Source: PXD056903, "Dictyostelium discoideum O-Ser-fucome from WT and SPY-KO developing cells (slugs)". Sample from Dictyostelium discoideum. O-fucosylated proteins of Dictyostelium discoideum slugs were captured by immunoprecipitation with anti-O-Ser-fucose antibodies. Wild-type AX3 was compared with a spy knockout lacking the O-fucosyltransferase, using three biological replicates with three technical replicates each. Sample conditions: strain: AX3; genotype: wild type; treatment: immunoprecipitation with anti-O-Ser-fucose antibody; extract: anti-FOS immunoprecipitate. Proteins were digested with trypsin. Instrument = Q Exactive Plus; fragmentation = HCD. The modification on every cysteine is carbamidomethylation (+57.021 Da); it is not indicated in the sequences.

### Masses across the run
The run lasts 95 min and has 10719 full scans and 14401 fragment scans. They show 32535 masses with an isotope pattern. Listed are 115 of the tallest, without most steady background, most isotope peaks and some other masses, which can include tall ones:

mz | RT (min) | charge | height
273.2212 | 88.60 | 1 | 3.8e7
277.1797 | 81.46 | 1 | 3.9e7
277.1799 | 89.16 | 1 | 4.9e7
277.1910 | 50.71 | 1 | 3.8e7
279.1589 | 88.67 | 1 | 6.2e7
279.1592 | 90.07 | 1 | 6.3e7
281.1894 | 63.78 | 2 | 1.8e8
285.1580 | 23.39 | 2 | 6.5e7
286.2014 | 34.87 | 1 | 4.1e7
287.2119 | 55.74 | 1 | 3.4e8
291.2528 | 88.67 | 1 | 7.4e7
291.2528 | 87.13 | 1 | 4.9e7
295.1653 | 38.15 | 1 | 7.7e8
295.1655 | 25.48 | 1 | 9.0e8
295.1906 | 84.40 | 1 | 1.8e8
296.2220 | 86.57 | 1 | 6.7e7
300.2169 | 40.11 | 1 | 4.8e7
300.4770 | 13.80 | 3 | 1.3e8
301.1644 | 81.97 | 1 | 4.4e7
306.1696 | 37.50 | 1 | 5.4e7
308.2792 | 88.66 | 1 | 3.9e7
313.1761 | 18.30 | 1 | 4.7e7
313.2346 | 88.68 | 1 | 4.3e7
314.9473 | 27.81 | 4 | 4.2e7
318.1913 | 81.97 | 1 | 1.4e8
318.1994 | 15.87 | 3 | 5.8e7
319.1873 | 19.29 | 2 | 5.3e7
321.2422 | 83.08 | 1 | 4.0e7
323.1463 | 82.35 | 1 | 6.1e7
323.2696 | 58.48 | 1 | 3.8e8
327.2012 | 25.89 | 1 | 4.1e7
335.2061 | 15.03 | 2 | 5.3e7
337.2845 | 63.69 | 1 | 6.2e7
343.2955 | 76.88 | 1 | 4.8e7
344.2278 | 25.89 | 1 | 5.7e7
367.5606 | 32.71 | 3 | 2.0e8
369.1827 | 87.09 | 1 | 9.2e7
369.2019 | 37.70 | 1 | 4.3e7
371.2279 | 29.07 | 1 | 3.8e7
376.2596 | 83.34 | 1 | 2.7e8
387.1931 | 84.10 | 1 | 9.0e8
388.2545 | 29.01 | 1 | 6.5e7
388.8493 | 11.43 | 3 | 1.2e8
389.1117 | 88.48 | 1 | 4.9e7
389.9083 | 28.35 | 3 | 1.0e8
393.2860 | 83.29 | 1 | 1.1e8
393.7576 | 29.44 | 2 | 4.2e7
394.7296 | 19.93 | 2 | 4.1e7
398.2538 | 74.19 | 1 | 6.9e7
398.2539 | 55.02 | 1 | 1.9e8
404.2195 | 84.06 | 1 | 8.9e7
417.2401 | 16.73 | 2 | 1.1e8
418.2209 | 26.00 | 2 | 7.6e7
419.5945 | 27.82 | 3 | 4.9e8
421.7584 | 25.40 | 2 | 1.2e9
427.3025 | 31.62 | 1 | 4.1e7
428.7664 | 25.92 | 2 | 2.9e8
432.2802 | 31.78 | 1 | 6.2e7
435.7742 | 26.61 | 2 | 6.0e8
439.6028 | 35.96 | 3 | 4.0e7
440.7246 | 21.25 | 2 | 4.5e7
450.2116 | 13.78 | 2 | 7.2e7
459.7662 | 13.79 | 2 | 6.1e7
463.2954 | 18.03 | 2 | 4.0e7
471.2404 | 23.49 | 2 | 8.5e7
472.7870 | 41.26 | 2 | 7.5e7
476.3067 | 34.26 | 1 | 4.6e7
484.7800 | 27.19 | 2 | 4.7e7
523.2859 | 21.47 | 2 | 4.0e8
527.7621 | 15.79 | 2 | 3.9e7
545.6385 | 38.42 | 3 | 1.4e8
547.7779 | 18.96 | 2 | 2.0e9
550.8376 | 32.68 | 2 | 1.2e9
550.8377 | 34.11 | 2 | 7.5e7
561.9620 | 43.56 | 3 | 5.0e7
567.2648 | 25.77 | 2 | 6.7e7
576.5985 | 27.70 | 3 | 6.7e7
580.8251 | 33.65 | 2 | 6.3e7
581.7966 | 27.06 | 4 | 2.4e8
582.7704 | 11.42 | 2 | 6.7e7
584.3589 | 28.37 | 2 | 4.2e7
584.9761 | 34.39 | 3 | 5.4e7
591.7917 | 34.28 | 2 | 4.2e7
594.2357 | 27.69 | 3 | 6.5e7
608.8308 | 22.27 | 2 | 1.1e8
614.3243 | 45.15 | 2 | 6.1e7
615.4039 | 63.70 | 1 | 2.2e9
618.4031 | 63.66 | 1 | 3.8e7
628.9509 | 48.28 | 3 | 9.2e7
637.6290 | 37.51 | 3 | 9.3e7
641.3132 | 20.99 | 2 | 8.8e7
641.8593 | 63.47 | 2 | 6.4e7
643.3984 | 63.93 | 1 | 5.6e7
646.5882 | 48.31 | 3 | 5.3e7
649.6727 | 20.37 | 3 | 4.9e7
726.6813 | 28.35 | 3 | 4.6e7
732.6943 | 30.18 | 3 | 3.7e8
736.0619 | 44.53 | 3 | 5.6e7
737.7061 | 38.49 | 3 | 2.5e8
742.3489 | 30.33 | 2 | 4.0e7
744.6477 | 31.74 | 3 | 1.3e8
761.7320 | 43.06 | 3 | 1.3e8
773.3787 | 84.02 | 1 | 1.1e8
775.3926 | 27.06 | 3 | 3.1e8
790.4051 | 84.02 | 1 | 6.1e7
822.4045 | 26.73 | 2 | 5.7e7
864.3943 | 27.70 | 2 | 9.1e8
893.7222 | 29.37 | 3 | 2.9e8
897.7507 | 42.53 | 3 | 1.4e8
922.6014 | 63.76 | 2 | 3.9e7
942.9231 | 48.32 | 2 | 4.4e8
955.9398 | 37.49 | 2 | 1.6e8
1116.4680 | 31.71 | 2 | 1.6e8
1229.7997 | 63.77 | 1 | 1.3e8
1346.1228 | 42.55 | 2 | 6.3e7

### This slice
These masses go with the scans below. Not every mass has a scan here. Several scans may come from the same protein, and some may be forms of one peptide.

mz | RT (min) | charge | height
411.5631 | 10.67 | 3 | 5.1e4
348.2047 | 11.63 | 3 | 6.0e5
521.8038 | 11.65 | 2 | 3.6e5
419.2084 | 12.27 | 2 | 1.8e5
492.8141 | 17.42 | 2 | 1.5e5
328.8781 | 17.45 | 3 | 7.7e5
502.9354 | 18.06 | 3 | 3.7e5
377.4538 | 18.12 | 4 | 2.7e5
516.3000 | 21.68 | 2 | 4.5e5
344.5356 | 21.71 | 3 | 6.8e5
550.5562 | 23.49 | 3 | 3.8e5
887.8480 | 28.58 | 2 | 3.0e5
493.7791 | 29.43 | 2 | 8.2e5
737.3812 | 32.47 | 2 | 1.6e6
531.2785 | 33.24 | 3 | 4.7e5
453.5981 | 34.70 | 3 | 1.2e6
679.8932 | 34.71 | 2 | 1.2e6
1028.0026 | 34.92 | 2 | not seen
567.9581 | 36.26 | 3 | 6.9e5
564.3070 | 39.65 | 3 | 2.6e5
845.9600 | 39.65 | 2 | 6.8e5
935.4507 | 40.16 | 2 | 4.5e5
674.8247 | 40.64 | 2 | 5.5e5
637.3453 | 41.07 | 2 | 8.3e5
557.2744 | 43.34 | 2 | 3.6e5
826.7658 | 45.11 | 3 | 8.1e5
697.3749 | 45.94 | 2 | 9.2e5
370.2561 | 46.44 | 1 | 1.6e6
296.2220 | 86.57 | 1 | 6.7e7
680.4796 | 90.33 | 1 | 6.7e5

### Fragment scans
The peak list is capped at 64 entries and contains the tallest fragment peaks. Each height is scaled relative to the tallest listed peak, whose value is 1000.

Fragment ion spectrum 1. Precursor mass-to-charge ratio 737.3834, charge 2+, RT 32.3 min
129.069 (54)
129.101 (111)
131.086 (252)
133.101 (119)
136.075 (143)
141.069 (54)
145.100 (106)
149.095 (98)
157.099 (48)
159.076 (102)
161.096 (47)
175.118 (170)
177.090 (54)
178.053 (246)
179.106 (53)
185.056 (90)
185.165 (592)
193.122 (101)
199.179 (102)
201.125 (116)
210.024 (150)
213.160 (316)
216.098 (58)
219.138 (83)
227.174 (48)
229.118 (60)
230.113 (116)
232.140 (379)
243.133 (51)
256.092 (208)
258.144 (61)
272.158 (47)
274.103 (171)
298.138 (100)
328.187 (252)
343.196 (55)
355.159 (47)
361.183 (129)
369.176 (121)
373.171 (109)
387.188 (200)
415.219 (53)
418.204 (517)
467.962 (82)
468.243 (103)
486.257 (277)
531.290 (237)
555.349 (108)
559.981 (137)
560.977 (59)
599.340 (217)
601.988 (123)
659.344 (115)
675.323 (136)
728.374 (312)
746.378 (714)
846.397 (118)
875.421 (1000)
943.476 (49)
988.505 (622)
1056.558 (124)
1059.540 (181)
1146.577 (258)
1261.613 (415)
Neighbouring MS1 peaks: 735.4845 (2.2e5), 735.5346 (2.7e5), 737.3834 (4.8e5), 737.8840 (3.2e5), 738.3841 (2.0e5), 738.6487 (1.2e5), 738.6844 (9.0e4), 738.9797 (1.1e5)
Matched peaks:
mz,ion
175.118,y1
232.140,y2
361.183,y3
418.204,y4
531.290,y5
659.344,y6
746.378,y7
875.421,y8
988.505,y9
1059.540,y10
1146.577,y11
1261.613,y12
213.160,b2
328.187,b3
415.219,b4
486.257,b5
599.340,b6
943.476,b9
1056.558,b10
468.243,b5-H2O
185.165,a2
159.076,internal SA
201.125,internal LD-CO
216.098,internal SQ
229.118,internal LD
243.133,internal IE
256.092,internal DSA-H2O
272.158,internal SAI
274.103,internal DSA
387.188,internal LDSA
Putative IDs:
1. VLDSAIESQIGEGR, 0.99

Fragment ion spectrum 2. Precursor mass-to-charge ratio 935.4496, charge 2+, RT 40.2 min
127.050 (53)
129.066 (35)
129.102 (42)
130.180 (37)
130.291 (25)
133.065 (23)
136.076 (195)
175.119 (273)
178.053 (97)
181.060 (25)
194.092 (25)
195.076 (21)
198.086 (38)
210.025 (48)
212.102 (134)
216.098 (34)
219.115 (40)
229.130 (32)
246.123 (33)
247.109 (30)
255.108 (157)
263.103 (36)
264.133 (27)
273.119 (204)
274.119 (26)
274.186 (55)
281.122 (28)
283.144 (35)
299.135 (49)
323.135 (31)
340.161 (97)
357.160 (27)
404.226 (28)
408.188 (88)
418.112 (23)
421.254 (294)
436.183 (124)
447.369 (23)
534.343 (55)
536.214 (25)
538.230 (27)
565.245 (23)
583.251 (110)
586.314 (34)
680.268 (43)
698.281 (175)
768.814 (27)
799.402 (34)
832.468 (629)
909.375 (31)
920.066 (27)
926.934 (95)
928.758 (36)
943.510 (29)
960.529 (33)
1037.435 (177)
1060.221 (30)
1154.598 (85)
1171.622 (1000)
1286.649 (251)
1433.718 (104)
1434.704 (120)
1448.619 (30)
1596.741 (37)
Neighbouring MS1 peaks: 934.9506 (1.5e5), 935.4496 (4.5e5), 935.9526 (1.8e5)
Matched peaks:
mz,ion
175.119,y1
274.186,y2
421.254,y3
534.343,y4
832.468,y7
960.529,y8
1171.622,y10
586.314,y10^2
1286.649,y11
1433.718,y12
273.119,b3
436.183,b4
583.251,b5
698.281,b6
909.375,b8
1037.435,b9
404.226,y3-NH3
943.510,y8-NH3
1154.598,y10-NH3
127.050,b2-H2O
255.108,b3-H2O
565.245,b5-H2O
680.268,b6-H2O
408.188,a4
198.086,internal SQ-H2O
212.102,internal PN
216.098,internal SQ
263.103,internal FD
281.122,internal PNS-H2O
299.135,internal PNS
340.161,internal PNQ
136.076,immonium Y
Putative IDs:
1. GSQYFDPNQPNSIFVR with an M+1 precursor, 0.99

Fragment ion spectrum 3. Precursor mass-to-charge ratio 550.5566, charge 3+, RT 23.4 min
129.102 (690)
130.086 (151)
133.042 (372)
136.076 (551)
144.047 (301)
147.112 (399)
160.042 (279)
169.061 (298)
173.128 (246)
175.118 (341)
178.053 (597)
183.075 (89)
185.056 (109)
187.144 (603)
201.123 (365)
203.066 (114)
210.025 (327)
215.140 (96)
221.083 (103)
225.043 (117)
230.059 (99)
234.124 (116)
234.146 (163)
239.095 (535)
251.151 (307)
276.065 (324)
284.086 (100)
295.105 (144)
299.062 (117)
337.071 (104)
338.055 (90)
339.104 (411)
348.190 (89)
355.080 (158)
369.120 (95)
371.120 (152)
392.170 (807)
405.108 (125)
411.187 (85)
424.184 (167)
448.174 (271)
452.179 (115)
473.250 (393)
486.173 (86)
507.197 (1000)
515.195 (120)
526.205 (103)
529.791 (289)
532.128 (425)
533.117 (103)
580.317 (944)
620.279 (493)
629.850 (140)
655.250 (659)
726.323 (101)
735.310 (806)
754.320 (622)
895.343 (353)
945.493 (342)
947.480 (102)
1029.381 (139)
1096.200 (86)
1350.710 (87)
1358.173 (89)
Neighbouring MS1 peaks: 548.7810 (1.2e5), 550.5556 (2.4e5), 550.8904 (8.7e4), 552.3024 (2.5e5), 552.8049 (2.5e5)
Matched peaks:
mz,ion
175.118,y1
392.170,y3
507.197,y4
620.279,y5
735.310,y6
895.343,y7
448.174,y7^2
251.151,b2
411.187,b3
526.205,b4
655.250,b5
754.320,b6
1029.381,b8
515.195,b8^2
726.323,a6
405.108,internal CDE
133.042,immonium C(cam)
Putative IDs:
1. IHCDEVCDLDCGR with an M+1 precursor, 0.99

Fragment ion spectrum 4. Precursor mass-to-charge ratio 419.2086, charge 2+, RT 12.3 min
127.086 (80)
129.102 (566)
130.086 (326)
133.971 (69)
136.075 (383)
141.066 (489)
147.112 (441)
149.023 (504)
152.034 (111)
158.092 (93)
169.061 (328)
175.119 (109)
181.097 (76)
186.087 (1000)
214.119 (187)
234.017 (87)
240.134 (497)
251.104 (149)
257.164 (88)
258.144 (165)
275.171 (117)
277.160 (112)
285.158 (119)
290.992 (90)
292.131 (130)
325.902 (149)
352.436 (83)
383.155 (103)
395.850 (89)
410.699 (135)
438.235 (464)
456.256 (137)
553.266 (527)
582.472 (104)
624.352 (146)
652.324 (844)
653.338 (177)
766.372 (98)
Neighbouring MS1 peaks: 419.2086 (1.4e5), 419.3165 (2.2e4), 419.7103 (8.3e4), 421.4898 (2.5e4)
Matched peaks:
mz,ion
147.112,y1
275.171,y2
438.235,y3
553.266,y4
652.324,y5
766.372,y6
186.087,b2
285.158,b3
129.102,y1-H2O
130.086,y1-NH3
258.144,y2-NH3
169.061,b2-NH3
383.155,b4-NH3
158.092,a2
257.164,a3
410.699,precursor-NH3^2
214.119,internal NV
292.131,internal YQ
136.075,immonium Y
Putative IDs:
1. ANVDYQK, 0.99

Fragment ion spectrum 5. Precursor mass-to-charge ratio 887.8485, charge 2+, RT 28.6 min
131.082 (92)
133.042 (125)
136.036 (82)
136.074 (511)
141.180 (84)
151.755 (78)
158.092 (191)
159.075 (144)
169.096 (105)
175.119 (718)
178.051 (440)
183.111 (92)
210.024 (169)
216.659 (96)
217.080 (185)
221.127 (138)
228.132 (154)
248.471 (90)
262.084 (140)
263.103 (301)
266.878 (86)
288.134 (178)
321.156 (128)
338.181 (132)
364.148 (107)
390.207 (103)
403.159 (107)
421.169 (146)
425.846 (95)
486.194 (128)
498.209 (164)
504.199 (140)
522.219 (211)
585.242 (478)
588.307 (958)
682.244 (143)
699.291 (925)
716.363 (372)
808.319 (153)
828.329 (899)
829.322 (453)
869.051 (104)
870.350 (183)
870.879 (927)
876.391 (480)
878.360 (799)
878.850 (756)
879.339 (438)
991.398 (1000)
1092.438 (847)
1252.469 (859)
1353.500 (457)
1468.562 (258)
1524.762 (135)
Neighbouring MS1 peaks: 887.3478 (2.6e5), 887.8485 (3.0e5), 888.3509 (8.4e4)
Matched peaks:
mz,ion
175.119,y1
338.181,y2
498.209,y3
585.242,y4
699.291,y5
828.329,y6
991.398,y7
1092.438,y8
1252.469,y9
1353.500,y10
1468.562,y11
808.319,y12^2
159.075,b2
421.169,b4
522.219,b5
682.244,b6
158.092,y1-NH3
321.156,y2-NH3
288.134,b3-H2O
403.159,b4-H2O
504.199,b5-H2O
131.082,a2
217.080,internal DT
262.084,internal TC
263.103,internal FD
364.148,internal TFD
133.042,immonium C(cam)
136.074,immonium Y
Putative IDs:
1. GTFDTCTYENSCYR with an M+1 precursor, 0.99

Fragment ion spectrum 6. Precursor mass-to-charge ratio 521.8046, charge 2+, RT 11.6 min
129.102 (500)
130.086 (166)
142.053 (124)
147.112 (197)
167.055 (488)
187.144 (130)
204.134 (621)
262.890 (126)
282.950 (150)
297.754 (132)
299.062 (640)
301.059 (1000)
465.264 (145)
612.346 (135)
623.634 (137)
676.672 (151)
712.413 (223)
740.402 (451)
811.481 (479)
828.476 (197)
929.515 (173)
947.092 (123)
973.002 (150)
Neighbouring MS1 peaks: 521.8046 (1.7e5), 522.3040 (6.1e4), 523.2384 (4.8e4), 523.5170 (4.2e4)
Matched peaks:
mz,ion
147.112,y1
204.134,y2
929.515,y9
465.264,y9^2
612.346,b6
740.402,b7
129.102,y1-H2O
130.086,y1-NH3
187.144,a2
712.413,a7
Putative IDs:
1. ITSRPGQVGK, 0.99

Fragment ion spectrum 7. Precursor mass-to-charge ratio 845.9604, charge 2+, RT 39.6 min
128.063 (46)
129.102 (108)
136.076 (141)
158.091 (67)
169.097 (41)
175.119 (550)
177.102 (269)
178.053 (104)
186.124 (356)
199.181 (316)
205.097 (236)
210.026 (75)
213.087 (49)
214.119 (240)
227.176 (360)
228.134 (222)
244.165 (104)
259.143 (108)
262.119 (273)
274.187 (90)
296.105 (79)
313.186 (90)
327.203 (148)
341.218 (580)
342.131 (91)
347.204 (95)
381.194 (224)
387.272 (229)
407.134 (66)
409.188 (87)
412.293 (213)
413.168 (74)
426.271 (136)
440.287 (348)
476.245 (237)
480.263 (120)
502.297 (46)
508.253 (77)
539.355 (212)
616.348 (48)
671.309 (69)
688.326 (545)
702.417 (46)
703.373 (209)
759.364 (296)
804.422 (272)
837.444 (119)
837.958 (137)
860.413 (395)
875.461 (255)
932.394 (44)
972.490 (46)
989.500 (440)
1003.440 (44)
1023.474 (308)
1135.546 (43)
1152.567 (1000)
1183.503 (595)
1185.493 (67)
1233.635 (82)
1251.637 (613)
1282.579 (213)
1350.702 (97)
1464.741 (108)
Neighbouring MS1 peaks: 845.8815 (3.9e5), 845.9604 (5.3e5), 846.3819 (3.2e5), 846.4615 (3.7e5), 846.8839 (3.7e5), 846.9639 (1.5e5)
Matched peaks:
mz,ion
175.119,y1
274.187,y2
387.272,y3
502.297,y4
616.348,y5
703.373,y6
804.422,y7
875.461,y8
989.500,y9
1152.567,y10
1251.637,y11
1350.702,y12
1464.741,y13
227.176,b2
341.218,b3
440.287,b4
539.355,b5
702.417,b6
158.091,y1-NH3
1135.546,y10-NH3
199.181,a2
412.293,a4
837.444,precursor-NH3^2
186.124,internal NV-CO
214.119,internal NV
228.134,internal LN
313.186,internal NVV
327.203,internal LNV
426.271,internal LNVV
136.076,immonium Y
Putative IDs:
1. ILNVVYNATSNDLVR, 0.99
Likely co-fragmented peptide: GFGFVCYTAPDEATR (2+), giving b2 205.097, b3 262.119, y3 347.204, b4 409.188, y4 476.245, b5 508.253, y6 688.326, y7 759.364, y8 860.413, b8 932.394, b9 1003.440, y9 1023.474, y10 1183.503, y11 1282.579

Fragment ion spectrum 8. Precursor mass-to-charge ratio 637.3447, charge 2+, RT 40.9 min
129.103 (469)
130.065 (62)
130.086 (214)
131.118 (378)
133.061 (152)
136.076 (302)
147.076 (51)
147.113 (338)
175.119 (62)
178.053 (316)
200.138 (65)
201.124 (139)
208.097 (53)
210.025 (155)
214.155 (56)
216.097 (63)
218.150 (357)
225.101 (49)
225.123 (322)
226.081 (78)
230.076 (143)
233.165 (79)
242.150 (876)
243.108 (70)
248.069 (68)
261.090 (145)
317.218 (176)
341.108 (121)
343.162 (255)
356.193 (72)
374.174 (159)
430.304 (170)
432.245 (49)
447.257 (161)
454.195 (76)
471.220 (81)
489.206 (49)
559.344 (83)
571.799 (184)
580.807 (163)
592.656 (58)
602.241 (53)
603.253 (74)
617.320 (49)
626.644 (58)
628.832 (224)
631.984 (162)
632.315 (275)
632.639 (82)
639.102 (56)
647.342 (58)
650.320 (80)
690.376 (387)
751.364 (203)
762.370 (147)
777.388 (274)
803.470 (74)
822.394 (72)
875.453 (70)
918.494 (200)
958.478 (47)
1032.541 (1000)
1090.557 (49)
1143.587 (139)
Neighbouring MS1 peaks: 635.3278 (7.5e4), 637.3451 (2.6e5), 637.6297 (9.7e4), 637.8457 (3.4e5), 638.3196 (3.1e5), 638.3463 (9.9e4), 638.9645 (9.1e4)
Matched peaks:
mz,ion
147.113,y1
218.150,y2
317.218,y3
430.304,y4
559.344,y5
803.470,y7
918.494,y8
1032.541,y9
580.807,y10^2
242.150,b2
356.193,b3
471.220,b4
129.103,y1-H2O
130.086,y1-NH3
200.138,y2-H2O
201.124,y2-NH3
571.799,y10-H2O^2
225.123,b2-NH3
454.195,b4-NH3
214.155,a2
628.832,precursor-NH3^2
230.076,internal ND
243.108,internal QN
261.090,internal ME
343.162,internal NDL
374.174,internal LME
Putative IDs:
1. IQNDLMELVAK, 0.99

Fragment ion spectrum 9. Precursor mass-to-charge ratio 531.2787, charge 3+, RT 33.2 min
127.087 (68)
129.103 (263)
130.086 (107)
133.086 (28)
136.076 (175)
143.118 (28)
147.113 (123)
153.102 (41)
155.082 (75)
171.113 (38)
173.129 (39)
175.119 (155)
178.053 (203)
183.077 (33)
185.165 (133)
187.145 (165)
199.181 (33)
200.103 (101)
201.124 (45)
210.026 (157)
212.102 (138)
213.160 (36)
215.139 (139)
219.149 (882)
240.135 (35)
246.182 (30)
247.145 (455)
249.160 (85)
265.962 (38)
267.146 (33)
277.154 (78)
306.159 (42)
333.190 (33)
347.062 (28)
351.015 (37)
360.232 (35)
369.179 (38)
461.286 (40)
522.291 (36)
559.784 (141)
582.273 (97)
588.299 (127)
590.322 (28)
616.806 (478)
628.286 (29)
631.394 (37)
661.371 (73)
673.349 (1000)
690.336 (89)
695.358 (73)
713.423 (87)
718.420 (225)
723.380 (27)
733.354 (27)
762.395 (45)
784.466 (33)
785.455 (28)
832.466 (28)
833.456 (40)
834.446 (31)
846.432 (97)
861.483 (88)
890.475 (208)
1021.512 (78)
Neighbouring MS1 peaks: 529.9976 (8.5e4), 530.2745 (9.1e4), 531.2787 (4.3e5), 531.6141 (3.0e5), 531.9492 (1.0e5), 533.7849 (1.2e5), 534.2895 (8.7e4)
Matched peaks:
mz,ion
147.113,y1
461.286,y4
631.394,y6
718.420,y7
833.456,y8
890.475,y9
1021.512,y10
559.784,y11^2
588.299,y12^2
616.806,y13^2
673.349,y14^2
247.145,b2
360.232,b3
129.103,y1-H2O
130.086,y1-NH3
219.149,a2
127.087,internal GP-CO
143.118,internal IG-CO
155.082,internal GP
171.113,internal IG
185.165,internal VI-CO
187.145,internal LT-CO
212.102,internal GGP
213.160,internal VI
215.139,internal LT
Putative IDs:
1. FVIGGPMGDSGLTGRK, 0.99

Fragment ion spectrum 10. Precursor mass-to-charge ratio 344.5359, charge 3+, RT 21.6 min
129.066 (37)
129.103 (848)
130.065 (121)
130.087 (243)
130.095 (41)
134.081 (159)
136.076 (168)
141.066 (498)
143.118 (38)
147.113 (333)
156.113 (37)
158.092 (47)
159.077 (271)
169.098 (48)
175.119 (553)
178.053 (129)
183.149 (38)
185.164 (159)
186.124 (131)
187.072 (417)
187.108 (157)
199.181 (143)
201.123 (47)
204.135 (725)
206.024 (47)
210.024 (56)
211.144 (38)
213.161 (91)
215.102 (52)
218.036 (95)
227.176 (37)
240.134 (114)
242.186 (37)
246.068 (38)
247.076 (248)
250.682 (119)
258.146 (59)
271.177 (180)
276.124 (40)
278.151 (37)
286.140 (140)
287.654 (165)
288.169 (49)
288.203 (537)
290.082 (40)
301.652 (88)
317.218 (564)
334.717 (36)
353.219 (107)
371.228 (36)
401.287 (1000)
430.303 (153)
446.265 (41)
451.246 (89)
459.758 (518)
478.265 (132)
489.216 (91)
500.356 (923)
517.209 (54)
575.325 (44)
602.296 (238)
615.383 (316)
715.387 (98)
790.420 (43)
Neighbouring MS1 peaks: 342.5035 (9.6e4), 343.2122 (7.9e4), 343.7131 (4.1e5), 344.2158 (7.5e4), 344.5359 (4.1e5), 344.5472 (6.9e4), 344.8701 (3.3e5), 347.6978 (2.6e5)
Matched peaks:
mz,ion
147.113,y1
204.135,y2
317.218,y3
430.303,y4
790.420,y7
459.758,y8^2
242.186,b2
371.228,b3
602.296,b5
301.652,b5^2
715.387,b6
129.103,y1-H2O
130.087,y1-NH3
186.124,y2-H2O
187.108,y2-NH3
451.246,y8-NH3^2
353.219,b3-H2O
489.216,internal KECA
Putative IDs:
1. IKECALLGK, 0.99

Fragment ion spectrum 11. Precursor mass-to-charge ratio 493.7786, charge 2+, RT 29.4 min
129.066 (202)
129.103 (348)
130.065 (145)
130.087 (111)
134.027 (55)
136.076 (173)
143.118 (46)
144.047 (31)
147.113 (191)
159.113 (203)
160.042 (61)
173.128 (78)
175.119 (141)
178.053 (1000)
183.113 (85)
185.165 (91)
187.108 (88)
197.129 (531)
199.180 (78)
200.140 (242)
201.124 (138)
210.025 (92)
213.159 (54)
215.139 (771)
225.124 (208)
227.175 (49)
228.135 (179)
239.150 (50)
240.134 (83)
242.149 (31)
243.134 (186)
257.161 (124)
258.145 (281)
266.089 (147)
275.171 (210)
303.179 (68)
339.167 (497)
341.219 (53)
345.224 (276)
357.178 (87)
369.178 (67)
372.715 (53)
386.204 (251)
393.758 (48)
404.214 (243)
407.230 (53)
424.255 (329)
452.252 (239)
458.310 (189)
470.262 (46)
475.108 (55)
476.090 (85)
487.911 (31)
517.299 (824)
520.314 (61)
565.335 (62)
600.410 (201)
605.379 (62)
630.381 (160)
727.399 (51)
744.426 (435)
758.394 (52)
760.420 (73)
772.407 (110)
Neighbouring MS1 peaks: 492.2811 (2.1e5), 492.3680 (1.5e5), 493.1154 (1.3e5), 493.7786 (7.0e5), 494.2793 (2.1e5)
Matched peaks:
mz,ion
147.113,y1
275.171,y2
404.214,y3
517.299,y4
630.381,y5
744.426,y6
372.715,y6^2
243.134,b2
357.178,b3
470.262,b4
129.103,y1-H2O
130.087,y1-NH3
257.161,y2-H2O
258.145,y2-NH3
386.204,y3-H2O
727.399,y6-NH3
225.124,b2-H2O
339.167,b3-H2O
452.252,b4-H2O
565.335,b5-H2O
215.139,a2
199.180,internal IL-CO
200.140,internal IN-CO
227.175,internal IL
228.135,internal IN
341.219,internal INI
Putative IDs:
1. EINILEQK, 0.98

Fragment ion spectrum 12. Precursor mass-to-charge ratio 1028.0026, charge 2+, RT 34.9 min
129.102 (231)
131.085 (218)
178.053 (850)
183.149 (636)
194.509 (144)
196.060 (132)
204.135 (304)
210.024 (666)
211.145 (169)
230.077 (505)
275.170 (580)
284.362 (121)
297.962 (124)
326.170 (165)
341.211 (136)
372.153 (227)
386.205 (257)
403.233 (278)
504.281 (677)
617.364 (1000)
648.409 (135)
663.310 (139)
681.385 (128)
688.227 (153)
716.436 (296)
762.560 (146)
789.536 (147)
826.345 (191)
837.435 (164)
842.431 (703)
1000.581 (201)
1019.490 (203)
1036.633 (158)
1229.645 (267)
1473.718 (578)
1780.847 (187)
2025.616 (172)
Matched peaks:
mz,ion
204.135,y2
275.170,y3
403.233,y4
504.281,y5
617.364,y6
716.436,y7
1000.581,y10
1229.645,y12
1473.718,y14
842.431,y16^2
372.153,b4
826.345,b8
1780.847,b17
129.102,y1-H2O
386.205,y4-NH3
1019.490,precursor-NH3^2
183.149,internal PI-CO
211.145,internal PI
230.077,internal ND
326.170,internal DPI
Putative IDs:
1. AANDPIDENDNGLVLTQAGK, 0.99

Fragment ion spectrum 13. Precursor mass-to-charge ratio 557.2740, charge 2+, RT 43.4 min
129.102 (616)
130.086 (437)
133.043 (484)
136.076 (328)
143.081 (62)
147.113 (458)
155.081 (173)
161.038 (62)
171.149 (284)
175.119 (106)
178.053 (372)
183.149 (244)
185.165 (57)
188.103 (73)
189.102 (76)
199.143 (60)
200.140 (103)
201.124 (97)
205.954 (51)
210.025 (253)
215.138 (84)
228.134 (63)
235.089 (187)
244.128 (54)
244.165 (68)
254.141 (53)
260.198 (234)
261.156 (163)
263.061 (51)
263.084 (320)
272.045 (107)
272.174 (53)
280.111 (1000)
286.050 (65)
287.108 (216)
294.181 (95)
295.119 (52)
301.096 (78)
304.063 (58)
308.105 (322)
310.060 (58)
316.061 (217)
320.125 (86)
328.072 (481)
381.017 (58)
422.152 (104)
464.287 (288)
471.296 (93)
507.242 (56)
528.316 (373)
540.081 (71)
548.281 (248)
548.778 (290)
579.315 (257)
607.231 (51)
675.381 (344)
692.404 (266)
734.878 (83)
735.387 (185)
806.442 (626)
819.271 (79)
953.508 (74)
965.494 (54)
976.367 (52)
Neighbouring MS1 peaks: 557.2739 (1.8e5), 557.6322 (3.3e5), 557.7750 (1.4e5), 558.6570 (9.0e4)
Matched peaks:
mz,ion
147.113,y1
260.198,y2
464.287,y4
579.315,y5
692.404,y6
806.442,y7
953.508,y8
308.105,b2
422.152,b3
129.102,y1-H2O
130.086,y1-NH3
133.043,a1
280.111,a2
200.140,internal NL-CO
228.134,internal NL
320.125,internal DGF
Putative IDs:
1. CFNLDGFIK, 0.99

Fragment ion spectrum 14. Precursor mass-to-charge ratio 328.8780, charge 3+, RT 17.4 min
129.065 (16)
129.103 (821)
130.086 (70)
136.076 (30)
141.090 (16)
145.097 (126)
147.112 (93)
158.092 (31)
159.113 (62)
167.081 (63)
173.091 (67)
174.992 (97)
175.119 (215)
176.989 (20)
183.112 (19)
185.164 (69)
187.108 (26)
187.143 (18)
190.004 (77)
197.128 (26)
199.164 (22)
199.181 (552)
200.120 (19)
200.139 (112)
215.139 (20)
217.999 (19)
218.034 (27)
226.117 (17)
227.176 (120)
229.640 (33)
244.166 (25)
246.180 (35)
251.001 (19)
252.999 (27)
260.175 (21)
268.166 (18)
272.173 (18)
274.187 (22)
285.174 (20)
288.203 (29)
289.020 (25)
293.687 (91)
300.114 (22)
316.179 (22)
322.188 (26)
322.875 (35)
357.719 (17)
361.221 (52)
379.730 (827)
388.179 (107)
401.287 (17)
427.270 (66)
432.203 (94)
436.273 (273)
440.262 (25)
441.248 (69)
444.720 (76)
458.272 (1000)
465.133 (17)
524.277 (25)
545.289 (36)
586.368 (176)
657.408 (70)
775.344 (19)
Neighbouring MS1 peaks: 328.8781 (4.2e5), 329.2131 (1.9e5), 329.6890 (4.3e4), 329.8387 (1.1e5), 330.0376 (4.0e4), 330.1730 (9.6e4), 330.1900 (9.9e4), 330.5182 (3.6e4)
Matched peaks:
mz,ion
175.119,y1
274.187,y2
361.221,y3
458.272,y4
229.640,y4^2
586.368,y5
293.687,y5^2
657.408,y6
379.730,y7^2
436.273,y8^2
227.176,b2
158.092,y1-NH3
440.262,y4-H2O
441.248,y4-NH3
285.174,y5-NH3^2
427.270,y8-H2O^2
199.181,a2
322.875,precursor-H2O^3
145.097,internal TA-CO
159.113,internal SV-CO
173.091,internal TA
187.108,internal SV
187.143,internal IT-CO
197.128,internal IT-H2O
200.139,internal AK
215.139,internal IT
Putative IDs:
1. LITAKPSVR, 0.99

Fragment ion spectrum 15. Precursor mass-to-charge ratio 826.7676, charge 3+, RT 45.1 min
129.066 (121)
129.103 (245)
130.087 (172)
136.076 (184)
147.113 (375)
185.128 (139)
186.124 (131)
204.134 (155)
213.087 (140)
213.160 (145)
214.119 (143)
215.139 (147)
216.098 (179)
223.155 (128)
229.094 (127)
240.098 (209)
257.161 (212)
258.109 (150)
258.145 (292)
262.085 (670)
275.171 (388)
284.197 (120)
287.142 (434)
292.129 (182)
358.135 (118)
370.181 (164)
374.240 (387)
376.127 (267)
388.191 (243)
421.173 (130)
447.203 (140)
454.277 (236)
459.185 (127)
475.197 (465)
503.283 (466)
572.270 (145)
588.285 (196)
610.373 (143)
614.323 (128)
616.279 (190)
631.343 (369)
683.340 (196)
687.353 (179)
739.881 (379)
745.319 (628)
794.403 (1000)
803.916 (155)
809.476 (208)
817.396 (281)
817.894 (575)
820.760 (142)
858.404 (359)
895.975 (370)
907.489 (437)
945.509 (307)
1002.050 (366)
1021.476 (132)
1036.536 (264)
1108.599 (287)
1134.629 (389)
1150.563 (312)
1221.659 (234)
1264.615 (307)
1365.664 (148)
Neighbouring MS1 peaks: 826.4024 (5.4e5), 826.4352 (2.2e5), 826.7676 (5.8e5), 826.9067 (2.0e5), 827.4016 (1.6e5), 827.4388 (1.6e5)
Matched peaks:
mz,ion
147.113,y1
204.134,y2
454.277,y4
610.373,y6
809.476,y8
1134.629,y11
1221.659,y12
803.916,y15^2
895.975,y17^2
945.509,y18^2
1002.050,y19^2
1108.599,y21^2
262.085,b2
376.127,b3
475.197,b4
588.285,b5
687.353,b6
129.103,y1-H2O
130.087,y1-NH3
186.124,y2-H2O
447.203,a4
820.760,precursor-NH3^3
284.197,internal LVA
Putative IDs:
1. TCNVLVAIEQQSPDIAQGVHIGK with an M+1 precursor, 0.99

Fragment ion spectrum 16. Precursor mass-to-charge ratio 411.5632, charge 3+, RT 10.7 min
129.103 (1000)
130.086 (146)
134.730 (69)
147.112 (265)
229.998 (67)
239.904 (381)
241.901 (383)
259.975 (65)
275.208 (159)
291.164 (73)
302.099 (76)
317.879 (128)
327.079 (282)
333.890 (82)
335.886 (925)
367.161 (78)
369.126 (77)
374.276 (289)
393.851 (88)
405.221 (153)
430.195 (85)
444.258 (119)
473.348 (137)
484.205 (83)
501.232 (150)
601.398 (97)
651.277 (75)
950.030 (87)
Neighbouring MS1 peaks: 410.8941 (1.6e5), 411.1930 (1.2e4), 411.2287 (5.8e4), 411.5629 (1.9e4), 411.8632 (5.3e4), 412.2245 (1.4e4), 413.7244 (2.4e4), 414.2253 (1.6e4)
Matched peaks:
mz,ion
147.112,y1
275.208,y2
374.276,y3
473.348,y4
601.398,y5
430.195,b4
501.232,b5
129.103,y1-H2O
130.086,y1-NH3
484.205,b5-NH3
405.221,precursor-NH3^3
302.099,internal DGE
Putative IDs:
1. KDGEAEQVVKK with an M+2 precursor, 0.99

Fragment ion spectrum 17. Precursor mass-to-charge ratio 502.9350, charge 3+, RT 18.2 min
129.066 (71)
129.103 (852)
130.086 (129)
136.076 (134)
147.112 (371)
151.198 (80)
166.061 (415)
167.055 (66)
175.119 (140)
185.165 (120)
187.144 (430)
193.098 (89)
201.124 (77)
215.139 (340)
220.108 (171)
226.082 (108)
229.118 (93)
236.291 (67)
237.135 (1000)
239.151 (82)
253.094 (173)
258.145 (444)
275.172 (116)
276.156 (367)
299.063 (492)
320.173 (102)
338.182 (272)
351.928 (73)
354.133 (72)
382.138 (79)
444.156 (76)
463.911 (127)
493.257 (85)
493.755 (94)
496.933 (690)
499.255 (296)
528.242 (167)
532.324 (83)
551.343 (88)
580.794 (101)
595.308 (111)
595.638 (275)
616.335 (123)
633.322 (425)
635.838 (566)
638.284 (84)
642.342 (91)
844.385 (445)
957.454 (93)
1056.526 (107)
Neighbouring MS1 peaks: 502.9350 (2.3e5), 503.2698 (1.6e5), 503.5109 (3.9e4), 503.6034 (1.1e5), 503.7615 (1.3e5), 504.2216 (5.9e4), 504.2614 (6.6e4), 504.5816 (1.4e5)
Matched peaks:
mz,ion
147.112,y1
276.156,y2
528.242,y4
844.385,y7
957.454,y8
1056.526,y9
635.838,y11^2
237.135,b2
338.182,b3
616.335,b11^2
129.103,y1-H2O
130.086,y1-NH3
258.145,y2-H2O
638.284,y5-H2O
320.173,b3-H2O
532.324,b5-H2O
496.933,precursor-H2O^3
187.144,internal TI-CO
201.124,internal IS
215.139,internal TI
253.094,internal HD
382.138,internal HDE
Putative IDs:
1. VHTIVISTQHDEK, 0.99

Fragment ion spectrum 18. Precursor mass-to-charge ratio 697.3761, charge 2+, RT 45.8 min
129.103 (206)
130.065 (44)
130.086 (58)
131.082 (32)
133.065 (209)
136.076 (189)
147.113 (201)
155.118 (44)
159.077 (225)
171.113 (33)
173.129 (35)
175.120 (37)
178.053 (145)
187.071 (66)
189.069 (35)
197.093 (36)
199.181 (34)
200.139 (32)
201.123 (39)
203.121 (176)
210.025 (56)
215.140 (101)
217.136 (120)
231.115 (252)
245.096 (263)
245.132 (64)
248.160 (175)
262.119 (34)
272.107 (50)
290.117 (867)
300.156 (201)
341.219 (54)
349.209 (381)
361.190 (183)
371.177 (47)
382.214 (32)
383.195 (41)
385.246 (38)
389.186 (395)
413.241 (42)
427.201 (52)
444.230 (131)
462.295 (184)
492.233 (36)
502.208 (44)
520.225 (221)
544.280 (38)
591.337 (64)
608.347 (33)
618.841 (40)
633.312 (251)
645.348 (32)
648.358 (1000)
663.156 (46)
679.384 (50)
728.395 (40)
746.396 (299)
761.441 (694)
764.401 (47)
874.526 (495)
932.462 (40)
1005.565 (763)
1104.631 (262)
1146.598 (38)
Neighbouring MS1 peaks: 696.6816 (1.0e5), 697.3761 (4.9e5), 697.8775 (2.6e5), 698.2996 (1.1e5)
Matched peaks:
mz,ion
147.113,y1
248.160,y2
349.209,y3
462.295,y4
591.337,y5
648.358,y6
761.441,y7
874.526,y8
1005.565,y9
1104.631,y10
159.077,b2
290.117,b3
389.186,b4
520.225,b5
633.312,b6
746.396,b7
932.462,b9
1146.598,b11
129.103,y1-H2O
130.086,y1-NH3
272.107,b3-H2O
371.177,b4-H2O
131.082,a2
262.119,a3
361.190,a4
492.233,a5
171.113,internal LG
187.071,internal GE
189.069,internal GM
203.121,internal MV-CO
215.140,internal IT
217.136,internal MI-CO
231.115,internal MV
245.132,internal MI
300.156,internal LGE
413.241,internal ILGE
Putative IDs:
1. TGMVMILGEITTK, 0.99

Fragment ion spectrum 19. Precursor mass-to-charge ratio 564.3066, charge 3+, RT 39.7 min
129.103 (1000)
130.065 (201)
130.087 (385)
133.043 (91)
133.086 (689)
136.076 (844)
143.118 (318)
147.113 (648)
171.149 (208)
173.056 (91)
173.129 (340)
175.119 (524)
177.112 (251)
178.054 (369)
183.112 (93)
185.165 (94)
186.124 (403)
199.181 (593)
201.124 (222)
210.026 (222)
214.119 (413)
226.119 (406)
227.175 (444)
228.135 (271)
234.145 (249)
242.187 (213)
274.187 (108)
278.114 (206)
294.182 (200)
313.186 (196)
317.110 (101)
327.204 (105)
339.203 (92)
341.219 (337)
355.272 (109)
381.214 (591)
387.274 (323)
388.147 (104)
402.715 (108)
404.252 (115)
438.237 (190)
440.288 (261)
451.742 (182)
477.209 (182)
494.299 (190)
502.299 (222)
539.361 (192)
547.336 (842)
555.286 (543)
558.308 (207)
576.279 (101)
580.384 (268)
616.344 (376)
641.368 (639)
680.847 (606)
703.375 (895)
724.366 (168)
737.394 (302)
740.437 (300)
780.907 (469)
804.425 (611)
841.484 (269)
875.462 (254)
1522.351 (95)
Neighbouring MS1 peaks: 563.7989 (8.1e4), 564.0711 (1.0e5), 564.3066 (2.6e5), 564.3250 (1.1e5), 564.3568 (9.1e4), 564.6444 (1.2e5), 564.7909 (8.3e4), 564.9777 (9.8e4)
Same neutral mass as scan 7, at another charge and at about the same time. Shared peaks include that scan's y1, y2, y3, y4, y5, y6, y7 and y8.
Matched peaks:
mz,ion
175.119,y1
274.187,y2
387.274,y3
502.299,y4
616.344,y5
703.375,y6
804.425,y7
402.715,y7^2
875.462,y8
438.237,y8^2
227.175,b2
341.219,b3
440.288,b4
539.361,b5
724.366,y13-NH3^2
780.907,y14-NH3^2
199.181,a2
558.308,precursor-H2O^3
313.186,internal NVV
317.110,internal SND
327.204,internal LNV
136.076,immonium Y
Putative IDs:
1. ILNVVYNATSNDLVR, 0.99

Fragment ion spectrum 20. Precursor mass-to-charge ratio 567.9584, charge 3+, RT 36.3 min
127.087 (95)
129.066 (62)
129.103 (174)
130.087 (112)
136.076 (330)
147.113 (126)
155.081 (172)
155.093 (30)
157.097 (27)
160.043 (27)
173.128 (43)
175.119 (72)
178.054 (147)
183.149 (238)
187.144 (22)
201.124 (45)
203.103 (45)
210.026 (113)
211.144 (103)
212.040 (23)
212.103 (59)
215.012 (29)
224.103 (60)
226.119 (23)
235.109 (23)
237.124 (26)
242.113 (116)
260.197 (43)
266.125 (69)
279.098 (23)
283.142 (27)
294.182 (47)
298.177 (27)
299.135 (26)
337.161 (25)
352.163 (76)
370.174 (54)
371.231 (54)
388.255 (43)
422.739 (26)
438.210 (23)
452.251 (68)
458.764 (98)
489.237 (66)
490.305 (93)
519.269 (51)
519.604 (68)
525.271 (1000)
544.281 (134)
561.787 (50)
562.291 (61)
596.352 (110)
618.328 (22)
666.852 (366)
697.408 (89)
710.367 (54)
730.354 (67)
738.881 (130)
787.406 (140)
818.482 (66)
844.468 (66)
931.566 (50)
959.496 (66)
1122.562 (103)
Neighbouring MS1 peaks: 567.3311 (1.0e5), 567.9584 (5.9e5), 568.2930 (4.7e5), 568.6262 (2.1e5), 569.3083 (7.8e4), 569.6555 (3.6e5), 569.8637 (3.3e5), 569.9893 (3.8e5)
Matched peaks:
mz,ion
147.113,y1
260.197,y2
388.255,y3
596.352,y5
697.408,y6
844.468,y7
422.739,y7^2
959.496,y8
1122.562,y9
561.787,y9^2
618.328,y10^2
666.852,y11^2
710.367,y12^2
738.881,y13^2
787.406,y14^2
525.271,y14^3
544.281,y15^3
129.066,b2
226.119,b3
283.142,b4
370.174,b5
129.103,y1-H2O
130.087,y1-NH3
371.231,y3-NH3
352.163,b5-H2O
562.291,precursor-NH3^3
212.103,internal GPG
224.103,internal PGS-H2O
242.113,internal PGS
298.177,internal SPL
299.135,internal GPGS
337.161,internal AHQ
438.210,internal TAHQ
452.251,internal PGSPL
489.237,internal PLYD
136.076,immonium Y
Putative IDs:
1. AGPGSPLYDFTAHQLK, 0.99

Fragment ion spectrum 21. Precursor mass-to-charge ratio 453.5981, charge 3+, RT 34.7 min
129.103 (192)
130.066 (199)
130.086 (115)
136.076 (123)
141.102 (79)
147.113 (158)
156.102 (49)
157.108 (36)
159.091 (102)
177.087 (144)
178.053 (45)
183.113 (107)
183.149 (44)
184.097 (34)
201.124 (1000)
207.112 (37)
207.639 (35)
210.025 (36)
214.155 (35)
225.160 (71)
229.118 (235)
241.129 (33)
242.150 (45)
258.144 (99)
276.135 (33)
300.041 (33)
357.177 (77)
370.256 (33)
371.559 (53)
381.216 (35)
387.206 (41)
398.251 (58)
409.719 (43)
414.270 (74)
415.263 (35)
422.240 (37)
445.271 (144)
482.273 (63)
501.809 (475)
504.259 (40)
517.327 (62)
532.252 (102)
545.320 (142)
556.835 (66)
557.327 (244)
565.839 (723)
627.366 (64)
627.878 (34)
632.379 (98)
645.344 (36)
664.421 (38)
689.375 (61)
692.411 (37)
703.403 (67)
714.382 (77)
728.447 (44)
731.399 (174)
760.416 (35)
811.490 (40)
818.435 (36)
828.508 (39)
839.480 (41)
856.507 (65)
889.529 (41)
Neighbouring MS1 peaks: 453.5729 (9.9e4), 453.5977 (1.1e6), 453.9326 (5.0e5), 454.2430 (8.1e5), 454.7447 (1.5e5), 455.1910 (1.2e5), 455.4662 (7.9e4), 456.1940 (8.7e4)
Matched peaks:
mz,ion
147.113,y1
422.240,y3
632.379,y5
889.529,y7
445.271,y7^2
501.809,y8^2
565.839,y9^2
229.118,b2
357.177,b3
129.103,y1-H2O
130.086,y1-NH3
258.144,y2-NH3
556.835,y9-H2O^2
557.327,y9-NH3^2
201.124,a2
214.155,internal LQ-CO
242.150,internal LQ
276.135,internal FQ
Putative IDs:
1. DLQLTRPIFQK, 0.99

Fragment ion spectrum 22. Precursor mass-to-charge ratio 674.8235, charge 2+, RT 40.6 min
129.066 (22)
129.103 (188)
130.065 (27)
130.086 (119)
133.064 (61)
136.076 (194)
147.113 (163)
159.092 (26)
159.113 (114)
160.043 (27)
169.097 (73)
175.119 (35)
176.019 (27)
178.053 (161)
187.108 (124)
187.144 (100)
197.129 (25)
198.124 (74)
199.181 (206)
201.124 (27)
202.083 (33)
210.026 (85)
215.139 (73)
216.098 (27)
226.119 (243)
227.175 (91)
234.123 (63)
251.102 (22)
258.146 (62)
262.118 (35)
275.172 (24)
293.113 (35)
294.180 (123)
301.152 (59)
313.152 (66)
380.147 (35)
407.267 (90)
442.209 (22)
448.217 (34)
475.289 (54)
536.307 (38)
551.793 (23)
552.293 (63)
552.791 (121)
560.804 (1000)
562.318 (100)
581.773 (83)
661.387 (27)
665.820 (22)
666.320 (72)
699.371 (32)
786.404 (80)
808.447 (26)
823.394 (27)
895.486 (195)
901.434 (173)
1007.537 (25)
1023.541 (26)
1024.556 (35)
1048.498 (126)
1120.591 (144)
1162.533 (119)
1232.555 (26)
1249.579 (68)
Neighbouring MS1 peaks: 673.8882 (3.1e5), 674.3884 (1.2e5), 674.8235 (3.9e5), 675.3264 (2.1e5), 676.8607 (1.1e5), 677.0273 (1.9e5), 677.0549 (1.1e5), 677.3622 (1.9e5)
Matched peaks:
mz,ion
147.113,y1
294.180,y2
407.267,y3
536.307,y4
699.371,y5
786.404,y6
901.434,y7
1048.498,y8
1162.533,y9
581.773,y9^2
1249.579,y10
187.108,b2
301.152,b3
448.217,b4
129.103,y1-H2O
130.086,y1-NH3
442.209,y7-H2O^2
1232.555,y10-NH3
169.097,b2-H2O
159.113,a2
665.820,precursor-H2O^2
666.320,precursor-NH3^2
380.147,internal SYE
136.076,immonium Y
Putative IDs:
1. VSNFDSYELFK, 0.99

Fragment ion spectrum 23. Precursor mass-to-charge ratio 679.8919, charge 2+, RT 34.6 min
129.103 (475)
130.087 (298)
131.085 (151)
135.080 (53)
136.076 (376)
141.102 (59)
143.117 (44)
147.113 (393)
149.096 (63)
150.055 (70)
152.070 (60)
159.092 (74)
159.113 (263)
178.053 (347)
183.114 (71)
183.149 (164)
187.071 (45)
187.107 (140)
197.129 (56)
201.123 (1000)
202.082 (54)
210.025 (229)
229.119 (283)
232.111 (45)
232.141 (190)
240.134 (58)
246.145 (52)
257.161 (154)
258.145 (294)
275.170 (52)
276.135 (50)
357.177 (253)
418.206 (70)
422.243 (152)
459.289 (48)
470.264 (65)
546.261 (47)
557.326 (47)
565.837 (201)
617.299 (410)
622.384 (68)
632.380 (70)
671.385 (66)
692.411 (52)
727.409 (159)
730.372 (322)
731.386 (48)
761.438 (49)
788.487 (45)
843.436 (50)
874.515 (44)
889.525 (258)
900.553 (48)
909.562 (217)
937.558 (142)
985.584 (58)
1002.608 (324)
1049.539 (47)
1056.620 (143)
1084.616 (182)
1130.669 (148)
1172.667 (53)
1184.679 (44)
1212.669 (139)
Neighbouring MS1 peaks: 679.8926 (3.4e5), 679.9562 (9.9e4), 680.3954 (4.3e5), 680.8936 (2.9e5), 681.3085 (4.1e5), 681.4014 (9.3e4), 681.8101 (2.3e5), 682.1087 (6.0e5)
The same neutral mass as scan 21, in a different charge state and at about the same time. Shared peaks include that scan's b2, b3, y1, y3, y5, y7 and y9^2.
Matched peaks:
mz,ion
147.113,y1
275.170,y2
422.243,y3
632.380,y5
788.487,y6
889.525,y7
1002.608,y8
1130.669,y9
565.837,y9^2
622.384,y10^2
229.119,b2
357.177,b3
470.264,b4
727.409,b6
937.558,b8
1084.616,b9
1212.669,b10
129.103,y1-H2O
130.087,y1-NH3
257.161,y2-H2O
258.145,y2-NH3
985.584,y8-NH3
557.326,y9-NH3^2
201.123,a2
1056.620,a9
1184.679,a10
671.385,precursor-NH3^2
276.135,internal FQ
Putative IDs:
1. DLQLTRPIFQK, 0.99

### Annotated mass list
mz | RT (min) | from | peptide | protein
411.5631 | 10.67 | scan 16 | KDGEAEQVVKK with an M+2 precursor | rps8
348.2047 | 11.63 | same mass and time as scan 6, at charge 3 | ITSRPGQVGK | rps8
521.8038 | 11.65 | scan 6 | ITSRPGQVGK | rps8
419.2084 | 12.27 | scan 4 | ANVDYQK | metK
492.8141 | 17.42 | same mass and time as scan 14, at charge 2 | LITAKPSVR | cnxA
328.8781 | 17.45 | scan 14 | LITAKPSVR | cnxA
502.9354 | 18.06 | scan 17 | VHTIVISTQHDEK | metK
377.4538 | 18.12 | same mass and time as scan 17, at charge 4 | VHTIVISTQHDEK | metK
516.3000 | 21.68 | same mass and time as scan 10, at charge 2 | IKECALLGK | pspD
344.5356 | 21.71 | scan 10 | IKECALLGK | pspD
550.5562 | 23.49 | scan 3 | IHCDEVCDLDCGR with an M+1 precursor | pspD
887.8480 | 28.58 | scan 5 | GTFDTCTYENSCYR with an M+1 precursor | pspD
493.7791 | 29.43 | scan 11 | EINILEQK | Uncharacterized protein (Q54C69)
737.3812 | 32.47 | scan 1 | VLDSAIESQIGEGR | rps8
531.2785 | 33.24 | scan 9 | FVIGGPMGDSGLTGRK | metK
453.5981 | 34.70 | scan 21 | DLQLTRPIFQK | metK
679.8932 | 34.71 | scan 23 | DLQLTRPIFQK | metK
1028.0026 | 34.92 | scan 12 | AANDPIDENDNGLVLTQAGK | cnxA
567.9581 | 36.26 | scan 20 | AGPGSPLYDFTAHQLK | Uncharacterized protein (Q54C69)
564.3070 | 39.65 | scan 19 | ILNVVYNATSNDLVR | rps8
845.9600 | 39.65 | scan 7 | ILNVVYNATSNDLVR | rps8
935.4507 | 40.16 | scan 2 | GSQYFDPNQPNSIFVR with an M+1 precursor | rae1
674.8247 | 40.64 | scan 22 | VSNFDSYELFK | Uncharacterized protein (Q54C69)
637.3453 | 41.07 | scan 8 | IQNDLMELVAK | Uncharacterized protein (Q54C69)
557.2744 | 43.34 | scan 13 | CFNLDGFIK | pspD
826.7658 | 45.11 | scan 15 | TCNVLVAIEQQSPDIAQGVHIGK with an M+1 precursor | metK
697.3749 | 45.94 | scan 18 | TGMVMILGEITTK | metK
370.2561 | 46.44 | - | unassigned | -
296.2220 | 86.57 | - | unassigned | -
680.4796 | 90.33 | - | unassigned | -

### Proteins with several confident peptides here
- Scans 1, 6, 7, 16 and 19: 4 peptides of Small ribosomal subunit protein eS8 (rps8, Q54E24). These scans cover residues 82-96, 133-143, 159-172 and 177-186 of its 211 residues.
- Scans 3, 5, 10 and 13: 4 peptides of Spore coat protein SP87 (pspD, P54643). These scans cover residues 58-71, 85-93, 107-115 and 474-486 of its 677 residues.
- Scans 4, 9, 15, 17, 18, 21 and 23: 6 peptides of S-adenosylmethionine synthase (metK, Q54F07). These scans cover residues 48-67, 89-111, 187-199, 237-252 and 350-360 of its 384 residues.
- Scans 8, 11, 20 and 22: 4 peptides of Uncharacterized protein (DDB_G0293126, Q54C69). These scans cover residues 40-50, 99-109 and 163-186 of its 219 residues.
- Scans 12 and 14: 2 peptides of Calnexin (cnxA, Q55BA8). These scans cover residues 58-77 and 168-176 of its 536 residues.